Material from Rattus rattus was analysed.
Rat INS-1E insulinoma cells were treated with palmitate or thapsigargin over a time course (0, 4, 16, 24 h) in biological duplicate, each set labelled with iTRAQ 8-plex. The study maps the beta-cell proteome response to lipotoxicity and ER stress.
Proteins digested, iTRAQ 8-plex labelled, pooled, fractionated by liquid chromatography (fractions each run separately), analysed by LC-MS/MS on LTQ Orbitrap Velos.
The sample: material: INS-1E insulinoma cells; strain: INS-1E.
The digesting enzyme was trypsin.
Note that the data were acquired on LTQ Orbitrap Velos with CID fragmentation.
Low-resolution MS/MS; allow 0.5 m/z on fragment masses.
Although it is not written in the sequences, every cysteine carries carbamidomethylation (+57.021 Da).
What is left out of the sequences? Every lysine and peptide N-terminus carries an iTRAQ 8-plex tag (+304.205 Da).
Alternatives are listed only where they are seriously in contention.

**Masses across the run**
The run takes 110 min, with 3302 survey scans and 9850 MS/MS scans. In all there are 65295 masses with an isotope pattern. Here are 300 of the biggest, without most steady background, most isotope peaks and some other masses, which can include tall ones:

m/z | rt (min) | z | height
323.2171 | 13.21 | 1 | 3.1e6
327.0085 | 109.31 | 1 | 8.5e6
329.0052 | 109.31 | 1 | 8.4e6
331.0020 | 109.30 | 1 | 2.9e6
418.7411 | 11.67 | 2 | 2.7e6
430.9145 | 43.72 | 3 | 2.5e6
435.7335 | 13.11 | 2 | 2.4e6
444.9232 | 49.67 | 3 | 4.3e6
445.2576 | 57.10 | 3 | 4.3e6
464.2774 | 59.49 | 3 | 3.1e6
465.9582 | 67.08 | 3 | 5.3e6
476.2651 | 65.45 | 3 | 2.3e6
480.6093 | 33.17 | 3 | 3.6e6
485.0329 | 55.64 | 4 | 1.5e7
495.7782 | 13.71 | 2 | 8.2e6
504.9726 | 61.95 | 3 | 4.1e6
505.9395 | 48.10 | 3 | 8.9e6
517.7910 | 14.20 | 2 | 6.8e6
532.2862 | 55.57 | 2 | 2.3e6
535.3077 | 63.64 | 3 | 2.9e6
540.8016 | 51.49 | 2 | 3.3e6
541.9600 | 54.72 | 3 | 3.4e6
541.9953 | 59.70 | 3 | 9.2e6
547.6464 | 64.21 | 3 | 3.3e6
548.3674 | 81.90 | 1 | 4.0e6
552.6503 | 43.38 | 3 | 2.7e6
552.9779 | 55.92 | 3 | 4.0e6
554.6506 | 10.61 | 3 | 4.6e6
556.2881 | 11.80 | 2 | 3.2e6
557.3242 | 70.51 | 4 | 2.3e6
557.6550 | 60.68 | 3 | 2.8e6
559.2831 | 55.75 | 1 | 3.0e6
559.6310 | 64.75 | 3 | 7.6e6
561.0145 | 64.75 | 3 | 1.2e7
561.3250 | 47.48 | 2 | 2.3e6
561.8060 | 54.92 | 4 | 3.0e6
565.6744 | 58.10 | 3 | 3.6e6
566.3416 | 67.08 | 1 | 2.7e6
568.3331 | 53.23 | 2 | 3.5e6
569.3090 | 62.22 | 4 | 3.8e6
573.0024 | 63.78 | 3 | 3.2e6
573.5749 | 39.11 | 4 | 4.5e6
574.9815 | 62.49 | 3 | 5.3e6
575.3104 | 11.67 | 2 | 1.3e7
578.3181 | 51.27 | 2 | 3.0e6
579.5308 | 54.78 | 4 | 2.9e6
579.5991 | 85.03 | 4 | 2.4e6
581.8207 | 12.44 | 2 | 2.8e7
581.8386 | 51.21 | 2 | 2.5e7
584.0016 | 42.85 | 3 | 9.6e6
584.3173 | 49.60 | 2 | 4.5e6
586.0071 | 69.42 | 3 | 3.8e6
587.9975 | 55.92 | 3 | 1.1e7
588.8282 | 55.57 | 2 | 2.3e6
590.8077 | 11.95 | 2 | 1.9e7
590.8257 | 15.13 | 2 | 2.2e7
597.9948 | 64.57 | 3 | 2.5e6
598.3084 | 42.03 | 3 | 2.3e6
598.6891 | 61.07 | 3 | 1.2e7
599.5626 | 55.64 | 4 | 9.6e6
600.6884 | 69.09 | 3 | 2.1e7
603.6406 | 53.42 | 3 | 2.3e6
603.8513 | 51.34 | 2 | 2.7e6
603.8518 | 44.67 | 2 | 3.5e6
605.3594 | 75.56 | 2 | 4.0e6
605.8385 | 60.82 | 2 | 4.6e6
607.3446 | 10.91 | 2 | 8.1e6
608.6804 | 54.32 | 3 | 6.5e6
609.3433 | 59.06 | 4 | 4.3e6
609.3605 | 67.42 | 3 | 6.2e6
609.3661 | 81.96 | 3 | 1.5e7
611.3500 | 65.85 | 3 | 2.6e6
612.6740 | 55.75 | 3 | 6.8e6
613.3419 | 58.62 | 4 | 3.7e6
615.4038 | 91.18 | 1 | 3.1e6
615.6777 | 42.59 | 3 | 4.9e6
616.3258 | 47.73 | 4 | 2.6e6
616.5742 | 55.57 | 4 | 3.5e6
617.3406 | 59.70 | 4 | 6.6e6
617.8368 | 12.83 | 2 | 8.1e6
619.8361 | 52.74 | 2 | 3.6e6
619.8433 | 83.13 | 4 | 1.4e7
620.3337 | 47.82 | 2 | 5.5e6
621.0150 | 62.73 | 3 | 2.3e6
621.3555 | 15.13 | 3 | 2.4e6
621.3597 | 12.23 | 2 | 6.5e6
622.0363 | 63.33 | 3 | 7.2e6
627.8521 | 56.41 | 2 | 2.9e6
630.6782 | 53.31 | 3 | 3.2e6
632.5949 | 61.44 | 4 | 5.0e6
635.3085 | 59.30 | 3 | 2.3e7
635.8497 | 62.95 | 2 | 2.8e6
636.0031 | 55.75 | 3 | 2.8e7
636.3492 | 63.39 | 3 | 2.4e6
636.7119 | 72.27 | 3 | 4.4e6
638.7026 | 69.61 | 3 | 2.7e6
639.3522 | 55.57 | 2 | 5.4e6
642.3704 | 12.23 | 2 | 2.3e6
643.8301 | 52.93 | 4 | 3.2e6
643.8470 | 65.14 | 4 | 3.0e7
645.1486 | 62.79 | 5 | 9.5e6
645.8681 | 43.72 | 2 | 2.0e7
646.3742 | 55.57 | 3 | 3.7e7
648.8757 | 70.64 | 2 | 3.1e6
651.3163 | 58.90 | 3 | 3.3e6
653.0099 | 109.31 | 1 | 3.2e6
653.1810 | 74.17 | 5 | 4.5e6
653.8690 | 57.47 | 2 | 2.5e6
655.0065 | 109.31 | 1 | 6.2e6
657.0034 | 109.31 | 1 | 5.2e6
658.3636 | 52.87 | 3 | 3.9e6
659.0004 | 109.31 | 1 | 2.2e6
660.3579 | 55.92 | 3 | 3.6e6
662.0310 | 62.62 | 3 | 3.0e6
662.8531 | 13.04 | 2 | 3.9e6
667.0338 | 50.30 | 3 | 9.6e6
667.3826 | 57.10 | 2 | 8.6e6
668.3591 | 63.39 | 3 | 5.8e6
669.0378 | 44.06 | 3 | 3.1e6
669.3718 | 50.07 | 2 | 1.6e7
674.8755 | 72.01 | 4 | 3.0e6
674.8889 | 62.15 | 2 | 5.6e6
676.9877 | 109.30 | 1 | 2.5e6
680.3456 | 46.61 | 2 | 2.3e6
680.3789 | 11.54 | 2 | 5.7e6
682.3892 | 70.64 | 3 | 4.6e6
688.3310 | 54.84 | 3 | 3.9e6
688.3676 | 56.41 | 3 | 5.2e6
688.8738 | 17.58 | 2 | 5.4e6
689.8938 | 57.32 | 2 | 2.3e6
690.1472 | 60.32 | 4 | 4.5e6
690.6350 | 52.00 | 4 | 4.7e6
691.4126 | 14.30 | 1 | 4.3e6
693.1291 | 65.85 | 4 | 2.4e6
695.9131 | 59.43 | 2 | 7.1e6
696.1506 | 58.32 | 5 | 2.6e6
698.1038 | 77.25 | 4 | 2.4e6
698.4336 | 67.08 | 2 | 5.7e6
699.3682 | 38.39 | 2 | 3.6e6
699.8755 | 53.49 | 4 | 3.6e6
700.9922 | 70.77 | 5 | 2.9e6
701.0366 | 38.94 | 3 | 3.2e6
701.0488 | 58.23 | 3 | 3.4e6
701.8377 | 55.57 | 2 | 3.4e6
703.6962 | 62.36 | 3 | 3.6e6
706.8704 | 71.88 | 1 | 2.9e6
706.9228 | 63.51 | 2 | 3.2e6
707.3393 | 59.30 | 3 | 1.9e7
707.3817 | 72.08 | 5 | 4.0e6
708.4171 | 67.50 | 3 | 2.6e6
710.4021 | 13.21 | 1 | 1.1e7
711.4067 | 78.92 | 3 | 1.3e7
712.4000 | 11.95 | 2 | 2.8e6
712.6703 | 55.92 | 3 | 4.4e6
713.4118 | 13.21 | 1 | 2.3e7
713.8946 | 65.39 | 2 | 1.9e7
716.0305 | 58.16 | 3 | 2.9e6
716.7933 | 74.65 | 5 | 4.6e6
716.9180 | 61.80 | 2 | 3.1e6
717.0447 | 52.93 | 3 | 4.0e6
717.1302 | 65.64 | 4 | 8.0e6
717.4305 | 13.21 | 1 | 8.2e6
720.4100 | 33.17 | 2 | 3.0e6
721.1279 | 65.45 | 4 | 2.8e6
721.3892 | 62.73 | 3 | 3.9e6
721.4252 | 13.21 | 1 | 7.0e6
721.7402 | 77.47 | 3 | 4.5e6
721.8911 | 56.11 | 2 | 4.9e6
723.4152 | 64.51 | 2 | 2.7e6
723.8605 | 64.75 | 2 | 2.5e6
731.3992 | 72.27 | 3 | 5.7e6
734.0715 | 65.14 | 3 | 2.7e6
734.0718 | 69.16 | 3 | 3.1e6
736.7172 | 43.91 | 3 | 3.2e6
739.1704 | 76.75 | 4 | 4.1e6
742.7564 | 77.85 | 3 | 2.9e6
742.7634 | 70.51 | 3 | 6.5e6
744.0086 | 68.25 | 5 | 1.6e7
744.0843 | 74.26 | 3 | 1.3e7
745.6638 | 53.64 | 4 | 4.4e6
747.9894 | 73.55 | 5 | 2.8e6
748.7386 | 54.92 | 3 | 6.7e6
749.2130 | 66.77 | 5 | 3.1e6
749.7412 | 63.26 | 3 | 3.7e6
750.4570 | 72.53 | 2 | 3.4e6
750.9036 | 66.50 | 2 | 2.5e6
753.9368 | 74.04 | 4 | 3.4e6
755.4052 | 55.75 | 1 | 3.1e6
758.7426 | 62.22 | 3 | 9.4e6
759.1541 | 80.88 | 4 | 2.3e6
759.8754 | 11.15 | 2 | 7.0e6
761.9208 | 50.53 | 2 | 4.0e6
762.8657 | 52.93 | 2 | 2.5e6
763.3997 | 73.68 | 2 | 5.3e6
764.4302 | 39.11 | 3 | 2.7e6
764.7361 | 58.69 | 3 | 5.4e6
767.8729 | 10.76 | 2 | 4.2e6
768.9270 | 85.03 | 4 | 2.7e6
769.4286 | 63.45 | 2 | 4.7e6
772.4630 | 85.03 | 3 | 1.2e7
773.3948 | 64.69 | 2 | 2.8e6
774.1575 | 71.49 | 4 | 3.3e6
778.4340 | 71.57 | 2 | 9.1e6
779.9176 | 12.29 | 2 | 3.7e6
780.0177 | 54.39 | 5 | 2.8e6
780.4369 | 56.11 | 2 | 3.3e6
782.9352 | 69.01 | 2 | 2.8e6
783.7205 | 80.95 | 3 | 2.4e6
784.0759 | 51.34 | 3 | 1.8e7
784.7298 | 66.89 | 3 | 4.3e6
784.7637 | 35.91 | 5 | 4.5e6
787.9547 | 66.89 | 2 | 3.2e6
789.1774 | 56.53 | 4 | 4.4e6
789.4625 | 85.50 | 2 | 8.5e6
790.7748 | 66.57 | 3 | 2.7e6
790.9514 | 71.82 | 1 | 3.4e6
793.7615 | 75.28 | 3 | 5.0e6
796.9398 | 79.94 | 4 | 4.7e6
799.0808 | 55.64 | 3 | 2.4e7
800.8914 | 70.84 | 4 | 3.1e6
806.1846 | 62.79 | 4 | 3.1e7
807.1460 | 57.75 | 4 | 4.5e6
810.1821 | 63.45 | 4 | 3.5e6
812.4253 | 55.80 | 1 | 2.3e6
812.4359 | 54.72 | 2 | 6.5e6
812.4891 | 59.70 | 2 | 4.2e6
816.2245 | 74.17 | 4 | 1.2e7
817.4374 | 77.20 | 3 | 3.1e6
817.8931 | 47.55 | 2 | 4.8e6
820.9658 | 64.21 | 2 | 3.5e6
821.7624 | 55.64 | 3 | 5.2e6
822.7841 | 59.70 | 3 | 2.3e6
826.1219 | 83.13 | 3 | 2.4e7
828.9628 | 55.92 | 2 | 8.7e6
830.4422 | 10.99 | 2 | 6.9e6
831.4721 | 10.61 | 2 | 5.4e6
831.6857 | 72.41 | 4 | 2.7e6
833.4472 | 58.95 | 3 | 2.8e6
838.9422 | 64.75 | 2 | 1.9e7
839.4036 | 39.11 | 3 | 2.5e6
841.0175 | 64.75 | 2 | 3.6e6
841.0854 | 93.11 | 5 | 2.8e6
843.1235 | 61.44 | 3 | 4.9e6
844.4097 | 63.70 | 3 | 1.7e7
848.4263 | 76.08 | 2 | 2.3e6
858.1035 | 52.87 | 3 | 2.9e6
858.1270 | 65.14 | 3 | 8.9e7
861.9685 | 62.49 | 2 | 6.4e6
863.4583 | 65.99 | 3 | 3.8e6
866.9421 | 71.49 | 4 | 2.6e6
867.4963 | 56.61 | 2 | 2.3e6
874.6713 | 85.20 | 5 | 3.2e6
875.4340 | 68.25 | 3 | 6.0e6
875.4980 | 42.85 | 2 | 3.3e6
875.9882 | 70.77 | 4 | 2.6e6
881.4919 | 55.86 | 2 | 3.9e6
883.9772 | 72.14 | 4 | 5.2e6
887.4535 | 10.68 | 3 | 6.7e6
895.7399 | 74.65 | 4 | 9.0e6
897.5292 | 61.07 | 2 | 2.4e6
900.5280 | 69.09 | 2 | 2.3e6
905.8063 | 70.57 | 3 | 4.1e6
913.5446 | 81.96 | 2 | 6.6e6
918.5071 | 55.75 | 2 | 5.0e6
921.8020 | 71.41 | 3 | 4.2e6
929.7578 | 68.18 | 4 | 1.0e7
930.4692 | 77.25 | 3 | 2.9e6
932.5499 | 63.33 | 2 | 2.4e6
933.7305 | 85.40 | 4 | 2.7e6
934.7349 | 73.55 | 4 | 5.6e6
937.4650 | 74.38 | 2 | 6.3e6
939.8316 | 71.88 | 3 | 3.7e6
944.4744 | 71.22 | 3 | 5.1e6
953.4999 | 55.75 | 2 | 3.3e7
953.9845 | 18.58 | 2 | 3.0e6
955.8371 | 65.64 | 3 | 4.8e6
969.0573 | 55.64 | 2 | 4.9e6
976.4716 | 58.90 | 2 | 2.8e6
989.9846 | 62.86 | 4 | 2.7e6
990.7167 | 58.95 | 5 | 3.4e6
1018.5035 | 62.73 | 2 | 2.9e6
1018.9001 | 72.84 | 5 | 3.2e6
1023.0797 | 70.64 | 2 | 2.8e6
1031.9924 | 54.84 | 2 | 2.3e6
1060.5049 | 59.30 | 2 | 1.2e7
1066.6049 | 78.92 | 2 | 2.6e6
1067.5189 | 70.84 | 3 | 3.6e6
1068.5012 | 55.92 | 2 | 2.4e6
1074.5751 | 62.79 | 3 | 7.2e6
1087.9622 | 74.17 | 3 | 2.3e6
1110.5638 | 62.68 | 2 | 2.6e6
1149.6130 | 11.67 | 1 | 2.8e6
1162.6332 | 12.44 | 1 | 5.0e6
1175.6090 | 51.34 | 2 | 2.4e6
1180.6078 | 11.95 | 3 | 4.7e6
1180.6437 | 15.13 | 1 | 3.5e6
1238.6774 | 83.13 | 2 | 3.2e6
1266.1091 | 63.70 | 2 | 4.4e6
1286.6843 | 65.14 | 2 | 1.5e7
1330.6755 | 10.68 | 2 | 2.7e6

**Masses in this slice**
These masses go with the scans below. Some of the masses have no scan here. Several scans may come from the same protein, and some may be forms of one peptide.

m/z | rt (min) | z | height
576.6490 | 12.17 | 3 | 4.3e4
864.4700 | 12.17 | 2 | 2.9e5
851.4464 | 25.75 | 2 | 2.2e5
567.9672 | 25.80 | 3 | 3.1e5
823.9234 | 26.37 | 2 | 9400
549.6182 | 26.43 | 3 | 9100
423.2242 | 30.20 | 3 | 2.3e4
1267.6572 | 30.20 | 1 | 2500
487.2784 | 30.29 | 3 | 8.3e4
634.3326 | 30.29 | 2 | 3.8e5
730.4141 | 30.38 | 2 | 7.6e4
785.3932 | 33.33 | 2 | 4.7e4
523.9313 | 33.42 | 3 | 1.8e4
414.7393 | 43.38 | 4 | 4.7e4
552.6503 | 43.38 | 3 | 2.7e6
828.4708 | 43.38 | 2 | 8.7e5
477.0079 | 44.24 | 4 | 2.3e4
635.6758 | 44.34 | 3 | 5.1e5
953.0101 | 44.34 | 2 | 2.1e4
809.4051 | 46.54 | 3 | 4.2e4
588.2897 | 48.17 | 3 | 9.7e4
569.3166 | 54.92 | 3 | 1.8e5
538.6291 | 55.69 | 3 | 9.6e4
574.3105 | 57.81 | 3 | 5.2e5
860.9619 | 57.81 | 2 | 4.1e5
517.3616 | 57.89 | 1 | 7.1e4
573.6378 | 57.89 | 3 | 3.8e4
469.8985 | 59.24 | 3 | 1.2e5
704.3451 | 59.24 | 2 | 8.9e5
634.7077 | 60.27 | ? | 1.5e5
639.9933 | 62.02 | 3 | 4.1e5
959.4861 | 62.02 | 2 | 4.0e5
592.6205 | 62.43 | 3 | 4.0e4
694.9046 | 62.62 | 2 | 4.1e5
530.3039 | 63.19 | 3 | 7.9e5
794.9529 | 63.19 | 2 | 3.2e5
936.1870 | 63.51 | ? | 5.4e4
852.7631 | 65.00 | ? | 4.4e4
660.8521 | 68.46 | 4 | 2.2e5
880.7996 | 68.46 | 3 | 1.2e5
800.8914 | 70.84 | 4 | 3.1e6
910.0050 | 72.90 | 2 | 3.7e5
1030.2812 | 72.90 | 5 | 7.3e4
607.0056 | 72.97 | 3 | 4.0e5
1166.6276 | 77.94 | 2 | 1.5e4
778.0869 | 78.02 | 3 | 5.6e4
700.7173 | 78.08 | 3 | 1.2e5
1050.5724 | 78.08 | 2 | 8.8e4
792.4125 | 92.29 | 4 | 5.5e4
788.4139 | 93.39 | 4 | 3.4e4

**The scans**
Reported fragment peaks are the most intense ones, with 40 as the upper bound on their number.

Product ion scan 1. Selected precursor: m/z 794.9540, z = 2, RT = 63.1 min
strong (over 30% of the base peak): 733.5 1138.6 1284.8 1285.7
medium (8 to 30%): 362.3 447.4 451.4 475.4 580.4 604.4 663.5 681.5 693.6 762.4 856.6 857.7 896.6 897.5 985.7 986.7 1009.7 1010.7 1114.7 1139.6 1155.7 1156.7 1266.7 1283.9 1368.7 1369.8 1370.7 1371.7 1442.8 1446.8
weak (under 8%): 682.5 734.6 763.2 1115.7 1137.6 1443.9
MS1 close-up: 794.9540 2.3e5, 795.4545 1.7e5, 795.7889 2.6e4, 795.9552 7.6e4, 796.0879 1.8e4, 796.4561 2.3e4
Ranked matches:
  GLEEYLEK - 0.99
Explained peaks:
362.3 → b1
447.4 → a2
451.4 → y1
475.4 → b2
580.4 → y2
604.4 → b3
693.6 → y3
733.5 → b4
734.6 → b4 13C
856.6 → y4
857.7 → y4 13C
896.6 → b5
897.5 → b5 13C
985.7 → y5
986.7 → y5 13C
1009.7 → b6
1010.7 → b6 13C
1114.7 → y6
1115.7 → y6 13C
1138.6 → b7
1139.6 → b7 13C

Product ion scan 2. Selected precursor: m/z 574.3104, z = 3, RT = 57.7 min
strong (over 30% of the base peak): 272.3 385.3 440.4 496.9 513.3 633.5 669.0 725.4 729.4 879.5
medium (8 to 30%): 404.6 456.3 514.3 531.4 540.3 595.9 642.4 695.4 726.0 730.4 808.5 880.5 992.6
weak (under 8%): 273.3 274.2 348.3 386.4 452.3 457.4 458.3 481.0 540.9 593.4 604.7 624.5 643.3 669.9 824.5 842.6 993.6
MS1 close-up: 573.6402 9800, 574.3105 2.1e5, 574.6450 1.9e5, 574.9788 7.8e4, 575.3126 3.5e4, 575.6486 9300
Ranked matches:
  M(+15.99)QDLALSEGALPR - 0.99
Explained peaks:
272.3 → y2
385.3 → y3
386.4 → y3 13C
440.4 → b5 2+
452.3 → b1
456.3 → y4
496.9 → b6 2+
513.3 → y5
514.3 → y5 13C
531.4 → b7-H2O 2+
540.3 → b7 2+
595.9 → b8-H2O 2+
633.5 → b9 2+
642.4 → y6
643.3 → y6 13C
669.0 → b10 2+
695.4 → b3
725.4 → b11 2+
729.4 → y7
730.4 → y7 13C
808.5 → b4
824.5 → y8-H2O
842.6 → y8
879.5 → b5
880.5 → b5 13C
992.6 → b6
993.6 → b6 13C

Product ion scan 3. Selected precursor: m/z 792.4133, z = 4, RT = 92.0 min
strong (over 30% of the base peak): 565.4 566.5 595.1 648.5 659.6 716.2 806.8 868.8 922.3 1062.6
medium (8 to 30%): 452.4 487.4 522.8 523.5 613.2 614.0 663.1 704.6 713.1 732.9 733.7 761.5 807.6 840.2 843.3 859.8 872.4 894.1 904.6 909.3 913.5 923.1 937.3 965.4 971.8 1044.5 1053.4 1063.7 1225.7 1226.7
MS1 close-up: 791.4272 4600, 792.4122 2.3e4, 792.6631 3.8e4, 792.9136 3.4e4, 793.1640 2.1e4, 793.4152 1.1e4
Ranked matches:
  FIPEISAYVGTFLEGCQDDP(+15.99)KR - 0.25
Explained peaks:
452.4 → b1
565.4 → b2
713.1 → y9 2+
806.8 → b12-H2O 2+
843.3 → y11 2+
872.4 → b13 2+
904.6 → b5
922.3 → y13 2+
965.4 → b15 2+
971.8 → y14 2+
1053.4 → y15 2+
1062.6 → b7
1063.7 → b7 13C
1225.7 → b8
1226.7 → b8 13C

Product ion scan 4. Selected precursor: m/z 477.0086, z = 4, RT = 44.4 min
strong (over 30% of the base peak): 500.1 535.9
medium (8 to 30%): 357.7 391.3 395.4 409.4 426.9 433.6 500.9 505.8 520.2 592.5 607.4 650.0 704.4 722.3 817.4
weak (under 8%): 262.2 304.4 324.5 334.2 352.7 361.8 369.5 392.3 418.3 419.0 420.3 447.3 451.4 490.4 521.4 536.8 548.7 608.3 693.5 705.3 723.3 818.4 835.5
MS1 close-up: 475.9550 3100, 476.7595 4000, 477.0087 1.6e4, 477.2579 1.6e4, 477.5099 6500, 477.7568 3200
Ranked matches:
  KDFALDSEESR - 0.99
Explained peaks:
262.2 → y2
304.4 → y5 2+
352.7 → y6-H2O 2+
361.8 → y6 2+
369.5 → b1 2+
391.3 → y3
392.3 → y3 13C
409.4 → y7-H2O 2+
418.3 → y7 2+
426.9 → b2 2+
500.1 → b3 2+
520.2 → y4
521.4 → y4 13C
535.9 → b4 2+
592.5 → b5 2+
607.4 → y5
608.3 → y5 13C
650.0 → b6 2+
693.5 → b7 2+
704.4 → y6-H2O
722.3 → y6
723.3 → y6 13C
817.4 → y7-H2O
835.5 → y7

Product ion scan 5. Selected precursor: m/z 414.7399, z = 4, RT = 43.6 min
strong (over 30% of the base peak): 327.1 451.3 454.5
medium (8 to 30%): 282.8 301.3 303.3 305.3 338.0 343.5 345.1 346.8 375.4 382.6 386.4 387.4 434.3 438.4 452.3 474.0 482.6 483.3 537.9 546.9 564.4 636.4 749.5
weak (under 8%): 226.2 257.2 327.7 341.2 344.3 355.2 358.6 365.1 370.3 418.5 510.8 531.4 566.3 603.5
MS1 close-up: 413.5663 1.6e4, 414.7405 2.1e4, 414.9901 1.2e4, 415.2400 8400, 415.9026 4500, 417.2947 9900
Ranked matches:
  ESDLSGAQIK - 0.99
Explained peaks:
226.2 → y1 2+
282.8 → y2 2+
346.8 → y3 2+
434.3 → b1
438.4 → b6-H2O 2+
451.3 → y1
452.3 → y1 13C
454.5 → y6 2+
474.0 → b7-H2O 2+
510.8 → y7 2+
537.9 → b8-H2O 2+
546.9 → b8 2+
564.4 → y2
636.4 → b3
749.5 → b4

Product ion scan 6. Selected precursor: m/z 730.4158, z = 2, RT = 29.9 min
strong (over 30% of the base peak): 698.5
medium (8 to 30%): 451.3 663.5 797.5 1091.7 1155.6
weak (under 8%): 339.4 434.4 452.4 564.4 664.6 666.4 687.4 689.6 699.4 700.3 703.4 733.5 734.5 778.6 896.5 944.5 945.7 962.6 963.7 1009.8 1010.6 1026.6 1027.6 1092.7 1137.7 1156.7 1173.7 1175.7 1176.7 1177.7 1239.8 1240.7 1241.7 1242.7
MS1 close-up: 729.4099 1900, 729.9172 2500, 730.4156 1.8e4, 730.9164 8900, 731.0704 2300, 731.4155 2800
Ranked matches:
  EM(+15.99)TDVLK - 0.95
Explained peaks:
451.3 → y1
452.4 → y1 13C
564.4 → y2
663.5 → y3
664.6 → y3 13C
778.6 → y4
797.5 → b4
896.5 → b5
1026.6 → y6
1027.6 → y6 13C

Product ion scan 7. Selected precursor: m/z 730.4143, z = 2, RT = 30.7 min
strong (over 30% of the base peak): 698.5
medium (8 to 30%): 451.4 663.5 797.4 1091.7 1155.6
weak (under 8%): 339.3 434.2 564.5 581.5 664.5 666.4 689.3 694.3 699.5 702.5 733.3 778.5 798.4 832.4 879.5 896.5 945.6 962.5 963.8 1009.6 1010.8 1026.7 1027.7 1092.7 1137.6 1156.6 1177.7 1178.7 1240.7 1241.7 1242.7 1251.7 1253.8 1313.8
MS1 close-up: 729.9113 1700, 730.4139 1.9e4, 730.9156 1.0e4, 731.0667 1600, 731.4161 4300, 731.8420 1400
Same precursor as scan 6. The peaks in common include that scan's b4, b5, y1, y2, y3, y4 and y6.
Ranked matches:
  EM(+15.99)TDVLK - 0.99
Explained peaks:
451.4 → y1
564.5 → y2
663.5 → y3
664.5 → y3 13C
778.5 → y4
797.4 → b4
798.4 → b4 13C
879.5 → y5
896.5 → b5
1026.7 → y6
1027.7 → y6 13C

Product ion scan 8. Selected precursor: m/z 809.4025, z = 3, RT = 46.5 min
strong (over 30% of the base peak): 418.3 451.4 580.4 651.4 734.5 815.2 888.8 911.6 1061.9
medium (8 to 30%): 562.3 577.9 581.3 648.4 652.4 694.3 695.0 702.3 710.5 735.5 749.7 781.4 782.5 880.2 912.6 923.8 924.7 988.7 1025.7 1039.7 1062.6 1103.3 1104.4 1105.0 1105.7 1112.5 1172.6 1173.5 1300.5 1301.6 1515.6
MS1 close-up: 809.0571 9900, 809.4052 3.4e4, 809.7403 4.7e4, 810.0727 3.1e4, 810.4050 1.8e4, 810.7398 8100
Ranked matches:
  LTEM(+31.99)ETMQSQLM(+15.99)AEK - 0.65
  LTEMETM(+31.99)QSQLM(+15.99)AEK - 0.20
Localization is not certain.
Explained peaks (first sequence):
418.3 → b1
451.4 → y1
562.3 → y2-H2O
577.9 → b7-H2O 2+
580.4 → y2
581.3 → y2 13C
648.4 → b3
651.4 → y3
652.4 → y3 13C
694.3 → b9 2+
781.4 → y4-NH3
815.2 → b11 2+
888.8 → b12 2+
911.6 → y5
912.6 → y5 13C
923.8 → b13 2+
988.7 → b14 2+
1039.7 → y6
1172.6 → b7
1173.5 → b7 13C
1300.5 → b8
1301.6 → b8 13C
1515.6 → b10

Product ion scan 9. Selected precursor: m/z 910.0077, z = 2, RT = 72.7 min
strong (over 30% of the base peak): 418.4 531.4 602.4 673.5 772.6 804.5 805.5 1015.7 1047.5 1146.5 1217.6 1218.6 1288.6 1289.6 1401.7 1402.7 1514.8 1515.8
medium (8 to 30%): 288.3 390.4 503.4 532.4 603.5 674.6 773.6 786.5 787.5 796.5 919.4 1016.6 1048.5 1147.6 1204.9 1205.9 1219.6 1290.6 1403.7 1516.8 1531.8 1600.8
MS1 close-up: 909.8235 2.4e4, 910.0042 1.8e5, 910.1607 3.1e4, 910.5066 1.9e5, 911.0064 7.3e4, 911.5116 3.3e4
Ranked matches:
  LLAAVQDQCVEIR - 0.99
Explained peaks:
288.3 → y2
390.4 → a1
418.4 → b1
503.4 → a2
531.4 → b2
532.4 → b2 13C
602.4 → b3
603.5 → b3 13C
673.5 → b4
674.6 → b4 13C
772.6 → b5
773.6 → b5 13C
786.5 → y6-H2O
804.5 → y6
805.5 → y6 13C
919.4 → y7
1015.7 → b7
1016.6 → b7 13C
1047.5 → y8
1048.5 → y8 13C
1146.5 → y9
1147.6 → y9 13C
1217.6 → y10
1218.6 → y10 13C
1288.6 → y11
1289.6 → y11 13C
1401.7 → y12
1402.7 → y12 13C
1514.8 → b11-NH3
1515.8 → b11-NH3 13C
1531.8 → b11

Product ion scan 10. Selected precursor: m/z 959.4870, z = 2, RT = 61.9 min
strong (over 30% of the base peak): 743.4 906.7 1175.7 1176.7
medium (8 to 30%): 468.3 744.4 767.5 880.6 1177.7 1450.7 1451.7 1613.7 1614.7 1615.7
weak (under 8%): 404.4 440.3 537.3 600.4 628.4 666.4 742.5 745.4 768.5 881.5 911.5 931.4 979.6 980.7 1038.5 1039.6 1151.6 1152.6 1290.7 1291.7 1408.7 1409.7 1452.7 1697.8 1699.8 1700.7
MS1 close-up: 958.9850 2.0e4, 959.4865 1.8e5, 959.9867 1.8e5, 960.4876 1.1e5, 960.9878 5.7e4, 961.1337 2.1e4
Ranked matches:
  YCDPVVLTYQAER - 0.99
Explained peaks:
440.3 → a1
468.3 → b1
600.4 → a2
628.4 → b2
666.4 → y5
743.4 → b3
744.4 → b3 13C
767.5 → y6
768.5 → y6 13C
880.6 → y7
881.5 → y7 13C
911.5 → a5
979.6 → y8
980.7 → y8 13C
1038.5 → b6
1039.6 → b6 13C
1151.6 → b7
1152.6 → b7 13C
1175.7 → y10
1176.7 → y10 13C
1290.7 → y11
1291.7 → y11 13C
1450.7 → y12
1451.7 → y12 13C

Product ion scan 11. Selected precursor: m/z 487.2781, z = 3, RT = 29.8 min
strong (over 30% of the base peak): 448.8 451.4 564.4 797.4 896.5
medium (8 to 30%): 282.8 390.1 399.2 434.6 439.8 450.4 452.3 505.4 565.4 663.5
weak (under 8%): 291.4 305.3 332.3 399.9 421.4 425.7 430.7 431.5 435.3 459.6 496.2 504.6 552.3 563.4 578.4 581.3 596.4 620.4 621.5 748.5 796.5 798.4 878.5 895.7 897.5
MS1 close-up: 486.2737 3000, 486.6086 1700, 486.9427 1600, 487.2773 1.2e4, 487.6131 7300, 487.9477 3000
Same neutral mass as scan 7, at another charge. Shared peaks include scan 7's b4, b5, y1, y2 and y3.
Ranked matches:
  EM(+15.99)TDVLK - 0.99
Explained peaks:
282.8 → y2 2+
332.3 → y3 2+
390.1 → y4 2+ or b4-H2O 2+
399.2 → b4 2+
439.8 → b5-H2O 2+
448.8 → b5 2+
451.4 → y1
452.3 → y1 13C
563.4 → b2-H2O
564.4 → y2
565.4 → y2 13C
581.3 → b2
663.5 → y3
797.4 → b4
798.4 → b4 13C
878.5 → b5-H2O
896.5 → b5
897.5 → b5 13C

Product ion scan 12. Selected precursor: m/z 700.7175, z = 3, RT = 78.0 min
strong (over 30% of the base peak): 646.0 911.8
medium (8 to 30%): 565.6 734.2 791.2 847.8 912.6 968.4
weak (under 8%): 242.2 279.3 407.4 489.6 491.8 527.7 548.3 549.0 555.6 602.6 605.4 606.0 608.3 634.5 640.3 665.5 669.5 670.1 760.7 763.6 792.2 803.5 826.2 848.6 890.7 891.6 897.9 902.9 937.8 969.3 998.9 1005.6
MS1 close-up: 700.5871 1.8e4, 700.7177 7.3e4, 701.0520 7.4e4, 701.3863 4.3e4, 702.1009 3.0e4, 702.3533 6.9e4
Ranked matches:
  LHIAQDINQENLQLF - 0.99
Explained peaks:
279.3 → y2
407.4 → y3
491.8 → b6 2+
548.3 → b7 2+
555.6 → b2
605.4 → b8 2+
669.5 → b9 2+
734.2 → b10 2+
791.2 → b11 2+
847.8 → b12 2+
911.8 → b13 2+
968.4 → b14 2+
1005.6 → y8

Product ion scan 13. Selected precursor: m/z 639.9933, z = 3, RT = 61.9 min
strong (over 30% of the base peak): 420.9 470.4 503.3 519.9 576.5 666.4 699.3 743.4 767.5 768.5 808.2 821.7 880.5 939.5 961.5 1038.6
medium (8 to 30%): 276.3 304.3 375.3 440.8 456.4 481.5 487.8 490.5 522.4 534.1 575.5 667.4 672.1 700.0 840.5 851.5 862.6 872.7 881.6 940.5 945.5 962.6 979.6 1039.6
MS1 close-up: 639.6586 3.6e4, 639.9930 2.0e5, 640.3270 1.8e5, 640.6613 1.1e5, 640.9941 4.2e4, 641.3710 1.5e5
Same neutral mass as scan 10, in a different charge state and at about the same time. Recurring here: scan 10's b3, b6, y5, y6, y7 and y8.
Ranked matches:
  YCDPVVLTYQAER - 0.99
Explained peaks:
304.3 → y2
375.3 → y3
440.8 → y7 2+
481.5 → y8-H2O 2+
490.5 → y8 2+
503.3 → y4
519.9 → b6 2+
576.5 → b7 2+
666.4 → y5
667.4 → y5 13C
743.4 → b3
767.5 → y6
768.5 → y6 13C
808.2 → b11 2+
840.5 → b4
862.6 → y7-H2O
872.7 → b12 2+
880.5 → y7
881.6 → y7 13C
939.5 → b5
940.5 → b5 13C
979.6 → y8
1038.6 → b6
1039.6 → b6 13C

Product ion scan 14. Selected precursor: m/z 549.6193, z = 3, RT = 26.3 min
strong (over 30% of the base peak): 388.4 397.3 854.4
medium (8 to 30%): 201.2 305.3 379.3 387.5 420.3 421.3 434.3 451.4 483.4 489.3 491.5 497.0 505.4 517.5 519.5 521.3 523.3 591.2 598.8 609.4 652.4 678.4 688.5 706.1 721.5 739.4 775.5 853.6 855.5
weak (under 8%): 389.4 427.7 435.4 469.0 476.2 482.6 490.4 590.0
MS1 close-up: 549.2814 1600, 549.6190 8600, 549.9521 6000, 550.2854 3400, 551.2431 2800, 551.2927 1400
Ranked matches:
  W(+31.99)ESDPSGTK - 0.90
Explained peaks:
305.3 → y3 2+
388.4 → y5-H2O 2+
397.3 → y5 2+
427.7 → b4 2+
434.3 → y1-NH3
435.4 → y1-NH3 13C
451.4 → y1
476.2 → b5 2+
523.3 → b1
590.0 → b8-H2O 2+
598.8 → b8 2+
609.4 → y3
652.4 → b2
739.4 → b3
854.4 → b4
855.5 → b4 13C

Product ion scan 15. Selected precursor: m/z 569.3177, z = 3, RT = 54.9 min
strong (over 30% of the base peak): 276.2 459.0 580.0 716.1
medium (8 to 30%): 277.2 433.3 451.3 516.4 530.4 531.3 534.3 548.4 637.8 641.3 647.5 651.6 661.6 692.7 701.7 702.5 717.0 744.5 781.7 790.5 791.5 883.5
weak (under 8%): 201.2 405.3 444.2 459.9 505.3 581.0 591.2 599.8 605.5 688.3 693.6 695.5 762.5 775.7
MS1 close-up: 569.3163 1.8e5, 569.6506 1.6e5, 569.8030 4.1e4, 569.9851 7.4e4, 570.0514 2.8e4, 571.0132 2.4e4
Ranked matches:
  QDLELRLEETR - 0.99
Explained peaks:
276.2 → y2
433.3 → b1
459.0 → y7 2+
530.4 → b6 2+ or b2-H2O
534.3 → y4
548.4 → b2
580.0 → y9 2+
637.8 → y10 2+
647.5 → y5
651.6 → b8 2+
661.6 → b3
716.1 → b9 2+
762.5 → a4
790.5 → b4
791.5 → b4 13C

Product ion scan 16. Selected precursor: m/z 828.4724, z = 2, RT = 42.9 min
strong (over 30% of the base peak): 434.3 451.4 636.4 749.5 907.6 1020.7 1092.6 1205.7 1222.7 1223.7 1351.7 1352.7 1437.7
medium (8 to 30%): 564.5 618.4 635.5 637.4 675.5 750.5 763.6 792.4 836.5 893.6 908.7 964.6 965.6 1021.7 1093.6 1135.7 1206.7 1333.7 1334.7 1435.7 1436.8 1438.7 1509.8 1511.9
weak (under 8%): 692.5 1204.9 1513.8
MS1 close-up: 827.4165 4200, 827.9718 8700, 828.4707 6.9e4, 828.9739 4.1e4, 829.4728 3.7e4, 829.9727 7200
The same neutral mass as scan 5, in a different charge state. Shared peaks include that scan's b1, b3, b4, y1 and y2.
Ranked matches:
  ESDLSGAQIK - 0.99
Explained peaks:
434.3 → b1
451.4 → y1
564.5 → y2
618.4 → b3-H2O
636.4 → b3
637.4 → b3 13C
675.5 → y3-NH3
692.5 → y3
749.5 → b4
750.5 → b4 13C
763.6 → y4
836.5 → b5
893.6 → b6
907.6 → y6
908.7 → y6 13C
964.6 → b7
965.6 → b7 13C
1020.7 → y7
1021.7 → y7 13C
1092.6 → b8
1093.6 → b8 13C
1135.7 → y8
1204.9 → y9-H2O
1205.7 → b9
1206.7 → b9 13C
1222.7 → y9
1223.7 → y9 13C

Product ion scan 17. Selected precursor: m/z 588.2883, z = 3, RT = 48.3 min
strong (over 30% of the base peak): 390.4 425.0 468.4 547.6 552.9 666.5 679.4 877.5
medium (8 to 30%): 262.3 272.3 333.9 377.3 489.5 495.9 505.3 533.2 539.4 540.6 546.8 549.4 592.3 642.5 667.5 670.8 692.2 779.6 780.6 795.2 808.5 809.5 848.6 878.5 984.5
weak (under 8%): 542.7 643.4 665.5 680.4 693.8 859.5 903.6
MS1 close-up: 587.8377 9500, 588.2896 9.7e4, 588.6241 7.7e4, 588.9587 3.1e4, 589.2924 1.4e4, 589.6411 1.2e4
Ranked matches:
  EDMECDDLK - 0.35
Explained peaks:
549.4 → b2
665.5 → y8 2+
679.4 → y3

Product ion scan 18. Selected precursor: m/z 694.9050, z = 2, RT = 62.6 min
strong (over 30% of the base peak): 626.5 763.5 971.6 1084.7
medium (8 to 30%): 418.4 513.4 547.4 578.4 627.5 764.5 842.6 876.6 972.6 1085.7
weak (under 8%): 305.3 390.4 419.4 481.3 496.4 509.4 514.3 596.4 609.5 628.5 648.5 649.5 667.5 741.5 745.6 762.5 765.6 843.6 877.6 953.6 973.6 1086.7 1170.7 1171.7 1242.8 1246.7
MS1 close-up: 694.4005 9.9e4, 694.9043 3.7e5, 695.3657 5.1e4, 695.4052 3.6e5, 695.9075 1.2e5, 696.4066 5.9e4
Ranked matches:
  IETDLPQIR - 0.99
Explained peaks:
390.4 → a1
418.4 → b1
419.4 → b1 13C
496.4 → y4-NH3
513.4 → y4
514.3 → y4 13C
547.4 → b2
609.5 → y5-NH3
626.5 → y5
627.5 → y5 13C
648.5 → b3
741.5 → y6
745.6 → b4-H2O
763.5 → b4
764.5 → b4 13C
842.6 → y7
843.6 → y7 13C
876.6 → b5
877.6 → b5 13C
953.6 → y8-H2O
971.6 → y8
972.6 → y8 13C
973.6 → b6
1084.7 → b7-NH3
1085.7 → b7-NH3 13C

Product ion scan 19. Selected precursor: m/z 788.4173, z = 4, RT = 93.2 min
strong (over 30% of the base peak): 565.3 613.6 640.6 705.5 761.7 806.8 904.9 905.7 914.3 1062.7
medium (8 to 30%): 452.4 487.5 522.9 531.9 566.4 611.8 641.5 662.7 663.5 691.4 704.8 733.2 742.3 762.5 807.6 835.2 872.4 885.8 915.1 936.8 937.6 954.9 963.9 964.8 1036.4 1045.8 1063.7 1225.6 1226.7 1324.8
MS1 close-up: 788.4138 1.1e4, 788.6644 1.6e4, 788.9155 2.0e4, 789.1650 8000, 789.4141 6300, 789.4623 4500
Ranked matches:
  FIPEISAYVGTFLEGCQDDPKR - 0.99
Explained peaks:
452.4 → b1
531.9 → y6 2+ or b7 2+
565.3 → b2
566.4 → b2 13C
613.6 → b8 2+
640.6 → y8 2+
704.8 → y3 or y9 2+
733.2 → b11-H2O 2+
742.3 → b11 2+
761.7 → y10 2+
806.8 → b12-H2O 2+
835.2 → y11 2+
872.4 → b13 2+
885.8 → y12 2+
914.3 → y13 2+
936.8 → b14 2+
963.9 → y14 2+
1062.7 → y6 or b7
1225.6 → b8
1226.7 → b8 13C
1324.8 → b9

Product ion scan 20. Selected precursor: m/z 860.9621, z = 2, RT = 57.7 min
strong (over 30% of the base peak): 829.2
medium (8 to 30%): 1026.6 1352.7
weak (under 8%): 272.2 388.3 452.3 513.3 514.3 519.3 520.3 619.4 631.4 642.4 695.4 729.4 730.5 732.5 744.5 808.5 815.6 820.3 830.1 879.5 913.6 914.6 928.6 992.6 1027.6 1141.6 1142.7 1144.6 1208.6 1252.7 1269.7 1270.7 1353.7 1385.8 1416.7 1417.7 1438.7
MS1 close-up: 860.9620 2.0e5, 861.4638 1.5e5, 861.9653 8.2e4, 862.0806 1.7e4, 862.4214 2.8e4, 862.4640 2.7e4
Same neutral mass as scan 2, at another charge and at about the same time. Shared peaks include scan 2's b1, b3, b5, b6, y2, y5 and y7.
Ranked matches:
  M(+15.99)QDLALSEGALPR - 0.99
Explained peaks:
272.2 → y2
452.3 → b1
513.3 → y5
514.3 → y5 13C
695.4 → b3
729.4 → y7
730.5 → y7 13C
879.5 → b5
913.6 → y9
914.6 → y9 13C
992.6 → b6
1026.6 → y10
1027.6 → y10 13C
1141.6 → y11
1142.7 → y11 13C
1208.6 → b8
1269.7 → y12
1270.7 → y12 13C

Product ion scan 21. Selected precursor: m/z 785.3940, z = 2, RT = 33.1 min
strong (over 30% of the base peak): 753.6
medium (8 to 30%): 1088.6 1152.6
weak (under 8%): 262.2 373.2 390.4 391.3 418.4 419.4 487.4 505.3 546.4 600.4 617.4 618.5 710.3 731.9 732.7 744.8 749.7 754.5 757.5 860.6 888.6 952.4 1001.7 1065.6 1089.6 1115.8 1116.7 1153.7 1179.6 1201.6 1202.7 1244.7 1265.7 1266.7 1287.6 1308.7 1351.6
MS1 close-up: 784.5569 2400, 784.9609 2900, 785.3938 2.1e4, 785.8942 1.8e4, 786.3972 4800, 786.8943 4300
Ranked matches:
  LSLNQGM(+15.99)DESR - 0.99
Explained peaks:
262.2 → y2
391.3 → y3
418.4 → b1
419.4 → b1 13C
487.4 → b2-H2O
600.4 → b3-H2O
860.6 → b5
952.4 → y8
1152.6 → y10
1153.7 → y10 13C
1179.6 → b8
1308.7 → b9

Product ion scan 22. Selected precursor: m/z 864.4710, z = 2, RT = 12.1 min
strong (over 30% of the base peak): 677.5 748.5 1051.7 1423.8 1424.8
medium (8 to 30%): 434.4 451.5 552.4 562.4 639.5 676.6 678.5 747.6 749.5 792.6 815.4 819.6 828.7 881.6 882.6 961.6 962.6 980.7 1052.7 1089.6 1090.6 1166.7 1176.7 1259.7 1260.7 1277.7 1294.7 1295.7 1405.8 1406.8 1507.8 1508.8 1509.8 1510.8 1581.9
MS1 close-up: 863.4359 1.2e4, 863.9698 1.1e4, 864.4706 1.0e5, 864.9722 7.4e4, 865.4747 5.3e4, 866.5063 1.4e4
Ranked matches:
  EQDAVNQSTK - 0.99
Explained peaks:
434.4 → b1
451.5 → y1
552.4 → y2
562.4 → b2
639.5 → y3
677.5 → b3
678.5 → b3 13C
748.5 → b4
881.6 → y5
882.6 → y5 13C
961.6 → b6
980.7 → y6
1051.7 → y7
1052.7 → y7 13C
1089.6 → b7
1090.6 → b7 13C
1166.7 → y8
1176.7 → b8
1259.7 → b9-H2O
1277.7 → b9
1294.7 → y9
1295.7 → y9 13C

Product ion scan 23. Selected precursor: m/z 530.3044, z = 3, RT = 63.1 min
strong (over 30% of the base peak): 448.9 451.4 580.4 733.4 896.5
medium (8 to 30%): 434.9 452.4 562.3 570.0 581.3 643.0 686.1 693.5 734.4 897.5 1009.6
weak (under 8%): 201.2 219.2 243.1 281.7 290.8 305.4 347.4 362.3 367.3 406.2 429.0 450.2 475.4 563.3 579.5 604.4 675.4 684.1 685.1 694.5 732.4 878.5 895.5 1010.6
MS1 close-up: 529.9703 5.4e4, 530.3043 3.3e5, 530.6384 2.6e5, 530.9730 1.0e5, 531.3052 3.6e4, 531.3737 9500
The same neutral mass as scan 1, at another charge and at about the same time. The peaks in common include that scan's b2, b3, b4, b5, b6, y1, y2 and y3.
Ranked matches:
  GLEEYLEK - 0.99
Explained peaks:
290.8 → y2 2+
347.4 → y3 2+
362.3 → b1
367.3 → b4 2+
429.0 → y4 2+
448.9 → b5 2+
451.4 → y1
452.4 → y1 13C
475.4 → b2
562.3 → y2-H2O
570.0 → b7 2+
580.4 → y2
581.3 → y2 13C
604.4 → b3
693.5 → y3
694.5 → y3 13C
733.4 → b4
734.4 → b4 13C
878.5 → b5-H2O
896.5 → b5
897.5 → b5 13C
1009.6 → b6
1010.6 → b6 13C

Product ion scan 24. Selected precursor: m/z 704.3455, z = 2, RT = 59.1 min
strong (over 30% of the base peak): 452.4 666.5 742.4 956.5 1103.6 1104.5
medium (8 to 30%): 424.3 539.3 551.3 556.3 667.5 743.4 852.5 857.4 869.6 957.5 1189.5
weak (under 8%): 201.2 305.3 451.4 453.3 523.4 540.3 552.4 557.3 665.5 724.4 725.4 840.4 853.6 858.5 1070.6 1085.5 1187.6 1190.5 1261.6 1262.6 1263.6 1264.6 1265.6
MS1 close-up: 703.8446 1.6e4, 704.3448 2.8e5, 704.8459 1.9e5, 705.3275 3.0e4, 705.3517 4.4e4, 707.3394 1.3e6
Ranked matches:
  FVDGEW(+31.99)YR - 0.90
Explained peaks:
424.3 → a1
452.4 → b1
453.3 → b1 13C
523.4 → a2
539.3 → y3-NH3
540.3 → y3-NH3 13C
551.3 → b2
552.4 → b2 13C
556.3 → y3
557.3 → y3 13C
666.5 → b3
667.5 → b3 13C
724.4 → y5-H2O
742.4 → y5
743.4 → y5 13C
840.4 → y6-NH3
852.5 → b5
853.6 → b5 13C
857.4 → y6
858.5 → y6 13C
956.5 → y7
957.5 → y7 13C
1070.6 → b6

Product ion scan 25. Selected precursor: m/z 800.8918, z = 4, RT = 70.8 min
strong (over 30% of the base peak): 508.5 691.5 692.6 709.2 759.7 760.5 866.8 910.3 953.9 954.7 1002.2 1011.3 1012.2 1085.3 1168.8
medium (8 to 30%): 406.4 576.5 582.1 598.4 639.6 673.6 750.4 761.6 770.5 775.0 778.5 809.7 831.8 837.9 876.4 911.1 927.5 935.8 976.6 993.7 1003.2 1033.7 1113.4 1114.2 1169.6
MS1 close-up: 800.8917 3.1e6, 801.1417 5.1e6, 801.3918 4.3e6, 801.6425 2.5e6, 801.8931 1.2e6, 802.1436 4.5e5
Ranked matches:
  TGLDSPTGFDSSDVTANSFTVHW(+31.99)VAPR - 0.70
Explained peaks:
406.4 → b1
576.5 → b3
673.6 → y11 2+ or b4-H2O
691.5 → b4
692.6 → b4 13C
709.2 → y12 2+
759.7 → y13 2+
778.5 → b5
837.9 → y23 3+
866.8 → y15 2+
910.3 → y16 2+
953.9 → y17 2+
976.6 → b7
1011.3 → y18 2+
1033.7 → b8
1113.4 → y20 2+

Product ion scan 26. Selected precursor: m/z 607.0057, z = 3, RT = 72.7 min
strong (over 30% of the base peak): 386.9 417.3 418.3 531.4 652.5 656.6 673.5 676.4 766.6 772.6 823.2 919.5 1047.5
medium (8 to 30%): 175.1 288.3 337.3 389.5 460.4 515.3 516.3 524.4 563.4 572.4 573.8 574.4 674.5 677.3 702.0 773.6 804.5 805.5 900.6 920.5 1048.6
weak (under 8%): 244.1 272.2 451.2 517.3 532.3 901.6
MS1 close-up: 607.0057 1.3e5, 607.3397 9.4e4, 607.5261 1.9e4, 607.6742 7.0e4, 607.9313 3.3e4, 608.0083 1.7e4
Same neutral mass as scan 9, in a different charge state and at about the same time. Recurring here: that scan's b2, b4, b5, y2, y6, y7 and y8.
Ranked matches:
  LLAAVQDQCVEIR - 0.99
Explained peaks:
175.1 → y1
288.3 → y2
337.3 → b4 2+
386.9 → b5 2+
417.3 → y3
460.4 → y7 2+
515.3 → y8-H2O 2+
516.3 → y4
517.3 → y4 13C
524.4 → y8 2+
531.4 → b2
532.3 → b2 13C
563.4 → b8-H2O 2+
572.4 → b8 2+
573.8 → y9 2+
652.5 → b9 2+
673.5 → b4
674.5 → b4 13C
676.4 → y5
677.3 → y5 13C
702.0 → b10 2+
766.6 → b11 2+
772.6 → b5
773.6 → b5 13C
804.5 → y6
805.5 → y6 13C
823.2 → b12 2+
900.6 → b6
901.6 → b6 13C
919.5 → y7
920.5 → y7 13C
1047.5 → y8
1048.6 → y8 13C

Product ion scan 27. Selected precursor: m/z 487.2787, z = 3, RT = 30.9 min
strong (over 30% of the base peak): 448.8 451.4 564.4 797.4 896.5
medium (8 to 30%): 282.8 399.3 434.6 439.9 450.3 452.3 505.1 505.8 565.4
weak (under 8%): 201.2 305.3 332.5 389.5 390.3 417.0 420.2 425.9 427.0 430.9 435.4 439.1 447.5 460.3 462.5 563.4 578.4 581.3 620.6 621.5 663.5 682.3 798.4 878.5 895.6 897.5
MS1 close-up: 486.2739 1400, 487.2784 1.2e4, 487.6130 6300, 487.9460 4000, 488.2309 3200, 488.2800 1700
Same neutral mass as scan 7, at another charge and at about the same time. Shared peaks include that scan's b4, b5, y1, y2 and y3.
Ranked matches:
  EM(+15.99)TDVLK - 0.99
Explained peaks:
282.8 → y2 2+
399.3 → b4 2+
439.9 → b5-H2O 2+
448.8 → b5 2+
451.4 → y1
452.3 → y1 13C
505.1 → b6 2+ or y6-H2O 2+
564.4 → y2
565.4 → y2 13C
581.3 → b2
663.5 → y3
682.3 → b3
797.4 → b4
798.4 → b4 13C
878.5 → b5-H2O
896.5 → b5
897.5 → b5 13C

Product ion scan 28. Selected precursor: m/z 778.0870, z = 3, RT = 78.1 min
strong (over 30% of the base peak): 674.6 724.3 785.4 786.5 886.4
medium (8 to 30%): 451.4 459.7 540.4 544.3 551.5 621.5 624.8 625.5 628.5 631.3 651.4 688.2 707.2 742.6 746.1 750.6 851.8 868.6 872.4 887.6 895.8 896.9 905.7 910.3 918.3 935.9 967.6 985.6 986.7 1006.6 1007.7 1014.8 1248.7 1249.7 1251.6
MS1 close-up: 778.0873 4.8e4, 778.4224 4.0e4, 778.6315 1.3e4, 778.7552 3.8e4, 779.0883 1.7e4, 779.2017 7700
Ranked matches:
  LLCDVTIEVVTPGSGPGTGR - 0.90
Explained peaks:
544.3 → y6
631.3 → y7
674.6 → b9 2+
688.2 → y8
724.3 → b10 2+
785.4 → y9
786.5 → y9 13C
851.8 → b13 2+
886.4 → y10
905.7 → b5
985.6 → y11
986.7 → y11 13C
1006.6 → b6
1248.7 → b8
1249.7 → b8 13C

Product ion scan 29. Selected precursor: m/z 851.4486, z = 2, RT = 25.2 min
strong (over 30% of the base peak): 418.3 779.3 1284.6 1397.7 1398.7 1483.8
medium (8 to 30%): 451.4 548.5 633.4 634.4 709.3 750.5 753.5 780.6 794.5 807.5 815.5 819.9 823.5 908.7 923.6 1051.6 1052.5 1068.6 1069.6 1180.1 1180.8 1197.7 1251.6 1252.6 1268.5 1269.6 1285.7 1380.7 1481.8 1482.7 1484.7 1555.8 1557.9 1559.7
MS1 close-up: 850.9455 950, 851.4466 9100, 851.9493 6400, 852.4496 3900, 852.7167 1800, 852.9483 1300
Ranked matches:
  LSECEEQAK - 0.99
Explained peaks:
418.3 → b1
451.4 → y1
633.4 → y3-NH3
634.4 → b3
779.3 → y4
794.5 → b4
908.7 → y5
923.6 → b5
1051.6 → y6-NH3
1052.5 → b6
1068.6 → y6
1069.6 → y6 13C
1197.7 → y7
1251.6 → b8
1252.6 → b8 13C
1284.6 → y8
1285.7 → y8 13C

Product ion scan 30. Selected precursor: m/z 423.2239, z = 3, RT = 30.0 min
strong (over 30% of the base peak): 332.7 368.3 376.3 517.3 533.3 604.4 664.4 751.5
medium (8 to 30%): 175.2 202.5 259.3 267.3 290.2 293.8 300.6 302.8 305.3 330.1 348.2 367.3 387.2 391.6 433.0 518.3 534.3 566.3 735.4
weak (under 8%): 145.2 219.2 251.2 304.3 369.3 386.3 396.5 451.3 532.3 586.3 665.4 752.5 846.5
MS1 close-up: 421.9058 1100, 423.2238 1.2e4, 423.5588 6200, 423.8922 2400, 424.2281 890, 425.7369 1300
Ranked matches:
  VEAM(+15.99)LNDR - 0.99
Explained peaks:
175.2 → y1
259.3 → y4 2+
267.3 → b2 2+
290.2 → y2
302.8 → b3 2+
332.7 → y5 2+
367.3 → b4-H2O 2+
368.3 → y6 2+
376.3 → a1 or b4 2+
386.3 → y3-H2O
387.2 → y3-NH3
433.0 → b5 2+ or y7 2+
517.3 → y4
518.3 → y4 13C
533.3 → b2
534.3 → b2 13C
586.3 → b3-H2O
604.4 → b3
664.4 → y5
665.4 → y5 13C
735.4 → y6
751.5 → b4
752.5 → b4 13C
846.5 → b5-H2O

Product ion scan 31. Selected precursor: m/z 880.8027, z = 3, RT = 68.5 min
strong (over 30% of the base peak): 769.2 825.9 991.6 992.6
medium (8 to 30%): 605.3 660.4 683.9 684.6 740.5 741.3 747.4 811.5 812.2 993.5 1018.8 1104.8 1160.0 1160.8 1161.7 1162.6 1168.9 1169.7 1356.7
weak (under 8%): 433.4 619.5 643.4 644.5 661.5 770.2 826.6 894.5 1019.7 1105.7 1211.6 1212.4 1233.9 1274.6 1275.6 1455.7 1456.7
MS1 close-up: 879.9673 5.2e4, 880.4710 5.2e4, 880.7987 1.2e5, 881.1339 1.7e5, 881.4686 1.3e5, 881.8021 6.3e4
Ranked matches:
  QGDKEAELGLPFSPLCDR - 0.99
Explained peaks:
433.4 → b1
605.3 → b3
619.5 → b6 2+
643.4 → y5-NH3
660.4 → y5
661.5 → y5 13C
683.9 → b7 2+
740.5 → b8 2+
747.4 → y6
769.2 → b9 2+
825.9 → b10 2+
894.5 → y7
991.6 → y8
992.6 → y8 13C
1018.8 → y15 2+
1104.8 → y17 2+
1161.7 → y10
1162.6 → y10 13C
1233.9 → b17 2+
1274.6 → y11
1275.6 → y11 13C

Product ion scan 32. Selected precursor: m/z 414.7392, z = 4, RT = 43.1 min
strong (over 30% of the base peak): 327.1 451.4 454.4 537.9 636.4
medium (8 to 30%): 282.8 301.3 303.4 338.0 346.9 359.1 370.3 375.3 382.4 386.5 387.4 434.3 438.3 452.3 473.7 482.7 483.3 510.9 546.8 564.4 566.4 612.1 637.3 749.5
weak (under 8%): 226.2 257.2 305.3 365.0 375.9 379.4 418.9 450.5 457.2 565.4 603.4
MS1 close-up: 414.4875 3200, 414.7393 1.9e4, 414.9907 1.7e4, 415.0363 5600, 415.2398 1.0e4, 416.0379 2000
Same neutral mass as scan 16, at another charge and at about the same time. The peaks in common include that scan's b1, b3, b4, y1 and y2.
Ranked matches:
  ESDLSGAQIK - 0.99
Explained peaks:
226.2 → y1 2+
282.8 → y2 2+
346.9 → y3 2+
382.4 → y4 2+
418.9 → b5 2+
434.3 → b1
438.3 → b6-H2O 2+
451.4 → y1
452.3 → y1 13C
454.4 → y6 2+
482.7 → b7 2+
510.9 → y7 2+
537.9 → b8-H2O 2+
546.8 → b8 2+
564.4 → y2
565.4 → y2 13C
612.1 → y9 2+
636.4 → b3
637.3 → b3 13C
749.5 → b4

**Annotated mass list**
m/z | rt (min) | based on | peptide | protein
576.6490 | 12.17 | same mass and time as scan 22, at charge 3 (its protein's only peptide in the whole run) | EQDAVNQSTK | Eef2k (rests on one peptide)
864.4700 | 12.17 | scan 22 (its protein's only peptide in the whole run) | EQDAVNQSTK | Eef2k (rests on one peptide)
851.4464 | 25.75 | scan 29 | LSECEEQAK | Snd1
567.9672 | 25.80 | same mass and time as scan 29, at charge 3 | LSECEEQAK | Snd1
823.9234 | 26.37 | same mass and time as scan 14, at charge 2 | W(+31.99)ESDPSGTK | App
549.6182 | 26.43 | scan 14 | W(+31.99)ESDPSGTK | App
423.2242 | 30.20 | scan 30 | VEAM(+15.99)LNDR | App (or a close relative)
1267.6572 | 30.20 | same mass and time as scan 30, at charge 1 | VEAM(+15.99)LNDR | App (or a close relative)
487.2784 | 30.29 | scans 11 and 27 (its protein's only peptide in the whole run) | EM(+15.99)TDVLK | Supt5h (rests on one peptide)
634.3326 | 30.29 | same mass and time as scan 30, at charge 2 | VEAM(+15.99)LNDR | App (or a close relative)
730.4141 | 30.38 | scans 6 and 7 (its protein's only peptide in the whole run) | EM(+15.99)TDVLK | Supt5h (rests on one peptide)
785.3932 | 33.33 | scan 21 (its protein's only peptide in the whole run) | LSLNQGM(+15.99)DESR | Stbd1 (rests on one peptide)
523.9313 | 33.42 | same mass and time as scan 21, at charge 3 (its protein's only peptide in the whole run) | LSLNQGM(+15.99)DESR | Stbd1 (rests on one peptide)
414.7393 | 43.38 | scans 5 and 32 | ESDLSGAQIK | Lmnb1
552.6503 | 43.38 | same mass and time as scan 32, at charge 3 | ESDLSGAQIK | Lmnb1
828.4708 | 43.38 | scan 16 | ESDLSGAQIK | Lmnb1
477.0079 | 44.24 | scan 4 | KDFALDSEESR | Cnot1
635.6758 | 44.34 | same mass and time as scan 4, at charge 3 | KDFALDSEESR | Cnot1
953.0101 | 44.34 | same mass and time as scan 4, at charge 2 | KDFALDSEESR | Cnot1
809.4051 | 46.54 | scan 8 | LTEM(+31.99)ETMQSQLM(+15.99)AEK (site uncertain) | Myh9
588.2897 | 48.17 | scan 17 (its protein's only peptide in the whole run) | EDMECDDLK (only a guess) | Baz1a, if the peptide is right (rests on one peptide)
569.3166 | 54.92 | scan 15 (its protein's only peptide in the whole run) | QDLELRLEETR | Gcc1 (rests on one peptide)
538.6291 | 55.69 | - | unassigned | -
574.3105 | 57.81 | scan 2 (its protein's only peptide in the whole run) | M(+15.99)QDLALSEGALPR | Dnajc13 (rests on one peptide)
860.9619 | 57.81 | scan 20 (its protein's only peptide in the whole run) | M(+15.99)QDLALSEGALPR | Dnajc13 (rests on one peptide)
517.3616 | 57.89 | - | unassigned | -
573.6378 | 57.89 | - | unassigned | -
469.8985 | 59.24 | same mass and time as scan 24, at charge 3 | FVDGEW(+31.99)YR | Snd1
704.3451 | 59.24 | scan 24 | FVDGEW(+31.99)YR | Snd1
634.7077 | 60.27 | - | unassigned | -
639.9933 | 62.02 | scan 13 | YCDPVVLTYQAER | Cnot1
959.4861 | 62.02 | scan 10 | YCDPVVLTYQAER | Cnot1
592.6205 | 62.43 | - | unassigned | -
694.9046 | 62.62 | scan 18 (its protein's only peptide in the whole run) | IETDLPQIR | Pds5a (rests on one peptide)
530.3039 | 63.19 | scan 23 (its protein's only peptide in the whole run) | GLEEYLEK | Snx27 (rests on one peptide)
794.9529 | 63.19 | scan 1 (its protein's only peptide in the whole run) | GLEEYLEK | Snx27 (rests on one peptide)
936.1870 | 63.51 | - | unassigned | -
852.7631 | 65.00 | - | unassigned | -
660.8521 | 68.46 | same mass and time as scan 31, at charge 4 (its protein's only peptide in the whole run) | QGDKEAELGLPFSPLCDR | Pde1b (rests on one peptide)
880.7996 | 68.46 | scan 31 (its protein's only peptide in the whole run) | QGDKEAELGLPFSPLCDR | Pde1b (rests on one peptide)
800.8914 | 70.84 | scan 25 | TGLDSPTGFDSSDVTANSFTVHW(+31.99)VAPR (uncertain) | Fn1, if the peptide is right
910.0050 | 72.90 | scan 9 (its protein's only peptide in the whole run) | LLAAVQDQCVEIR | Nbas (rests on one peptide)
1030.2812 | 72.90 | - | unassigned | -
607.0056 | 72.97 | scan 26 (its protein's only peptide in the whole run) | LLAAVQDQCVEIR | Nbas (rests on one peptide)
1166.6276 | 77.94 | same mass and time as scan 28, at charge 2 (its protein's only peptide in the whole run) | LLCDVTIEVVTPGSGPGTGR | Kbtbd7 (rests on one peptide)
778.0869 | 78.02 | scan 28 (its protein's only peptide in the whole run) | LLCDVTIEVVTPGSGPGTGR | Kbtbd7 (rests on one peptide)
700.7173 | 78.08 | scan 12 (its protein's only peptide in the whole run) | LHIAQDINQENLQLF | Ndrg3 (rests on one peptide)
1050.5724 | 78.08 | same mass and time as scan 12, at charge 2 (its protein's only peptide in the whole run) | LHIAQDINQENLQLF | Ndrg3 (rests on one peptide)
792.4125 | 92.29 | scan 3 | FIPEISAYVGTFLEGCQDDP(+15.99)KR (only a guess) | Mybbp1a, if the peptide is right
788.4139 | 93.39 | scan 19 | FIPEISAYVGTFLEGCQDDPKR | Mybbp1a

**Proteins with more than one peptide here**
- Scans 4, 10 and 13: 2 peptides of CCR4-NOT transcription complex, subunit 1 (Cnot1, G3V7M0, Rattus norvegicus). These scans cover residues 1426-1436 and 1540-1552 of its 2376 residues.
- Scans 14 and 30: 2 peptides of Amyloid-beta precursor protein (App, P08592, Rattus norvegicus). These scans cover residues 52-60 and 461-468 of its 770 residues. 1 of the peptides could also come from a close relative.
- Scans 24 and 29: 2 peptides of Staphylococcal nuclease domain-containing protein 1 (Snd1, Q66X93, Rattus norvegicus). These scans cover residues 148-156 and 739-746 of its 909 residues.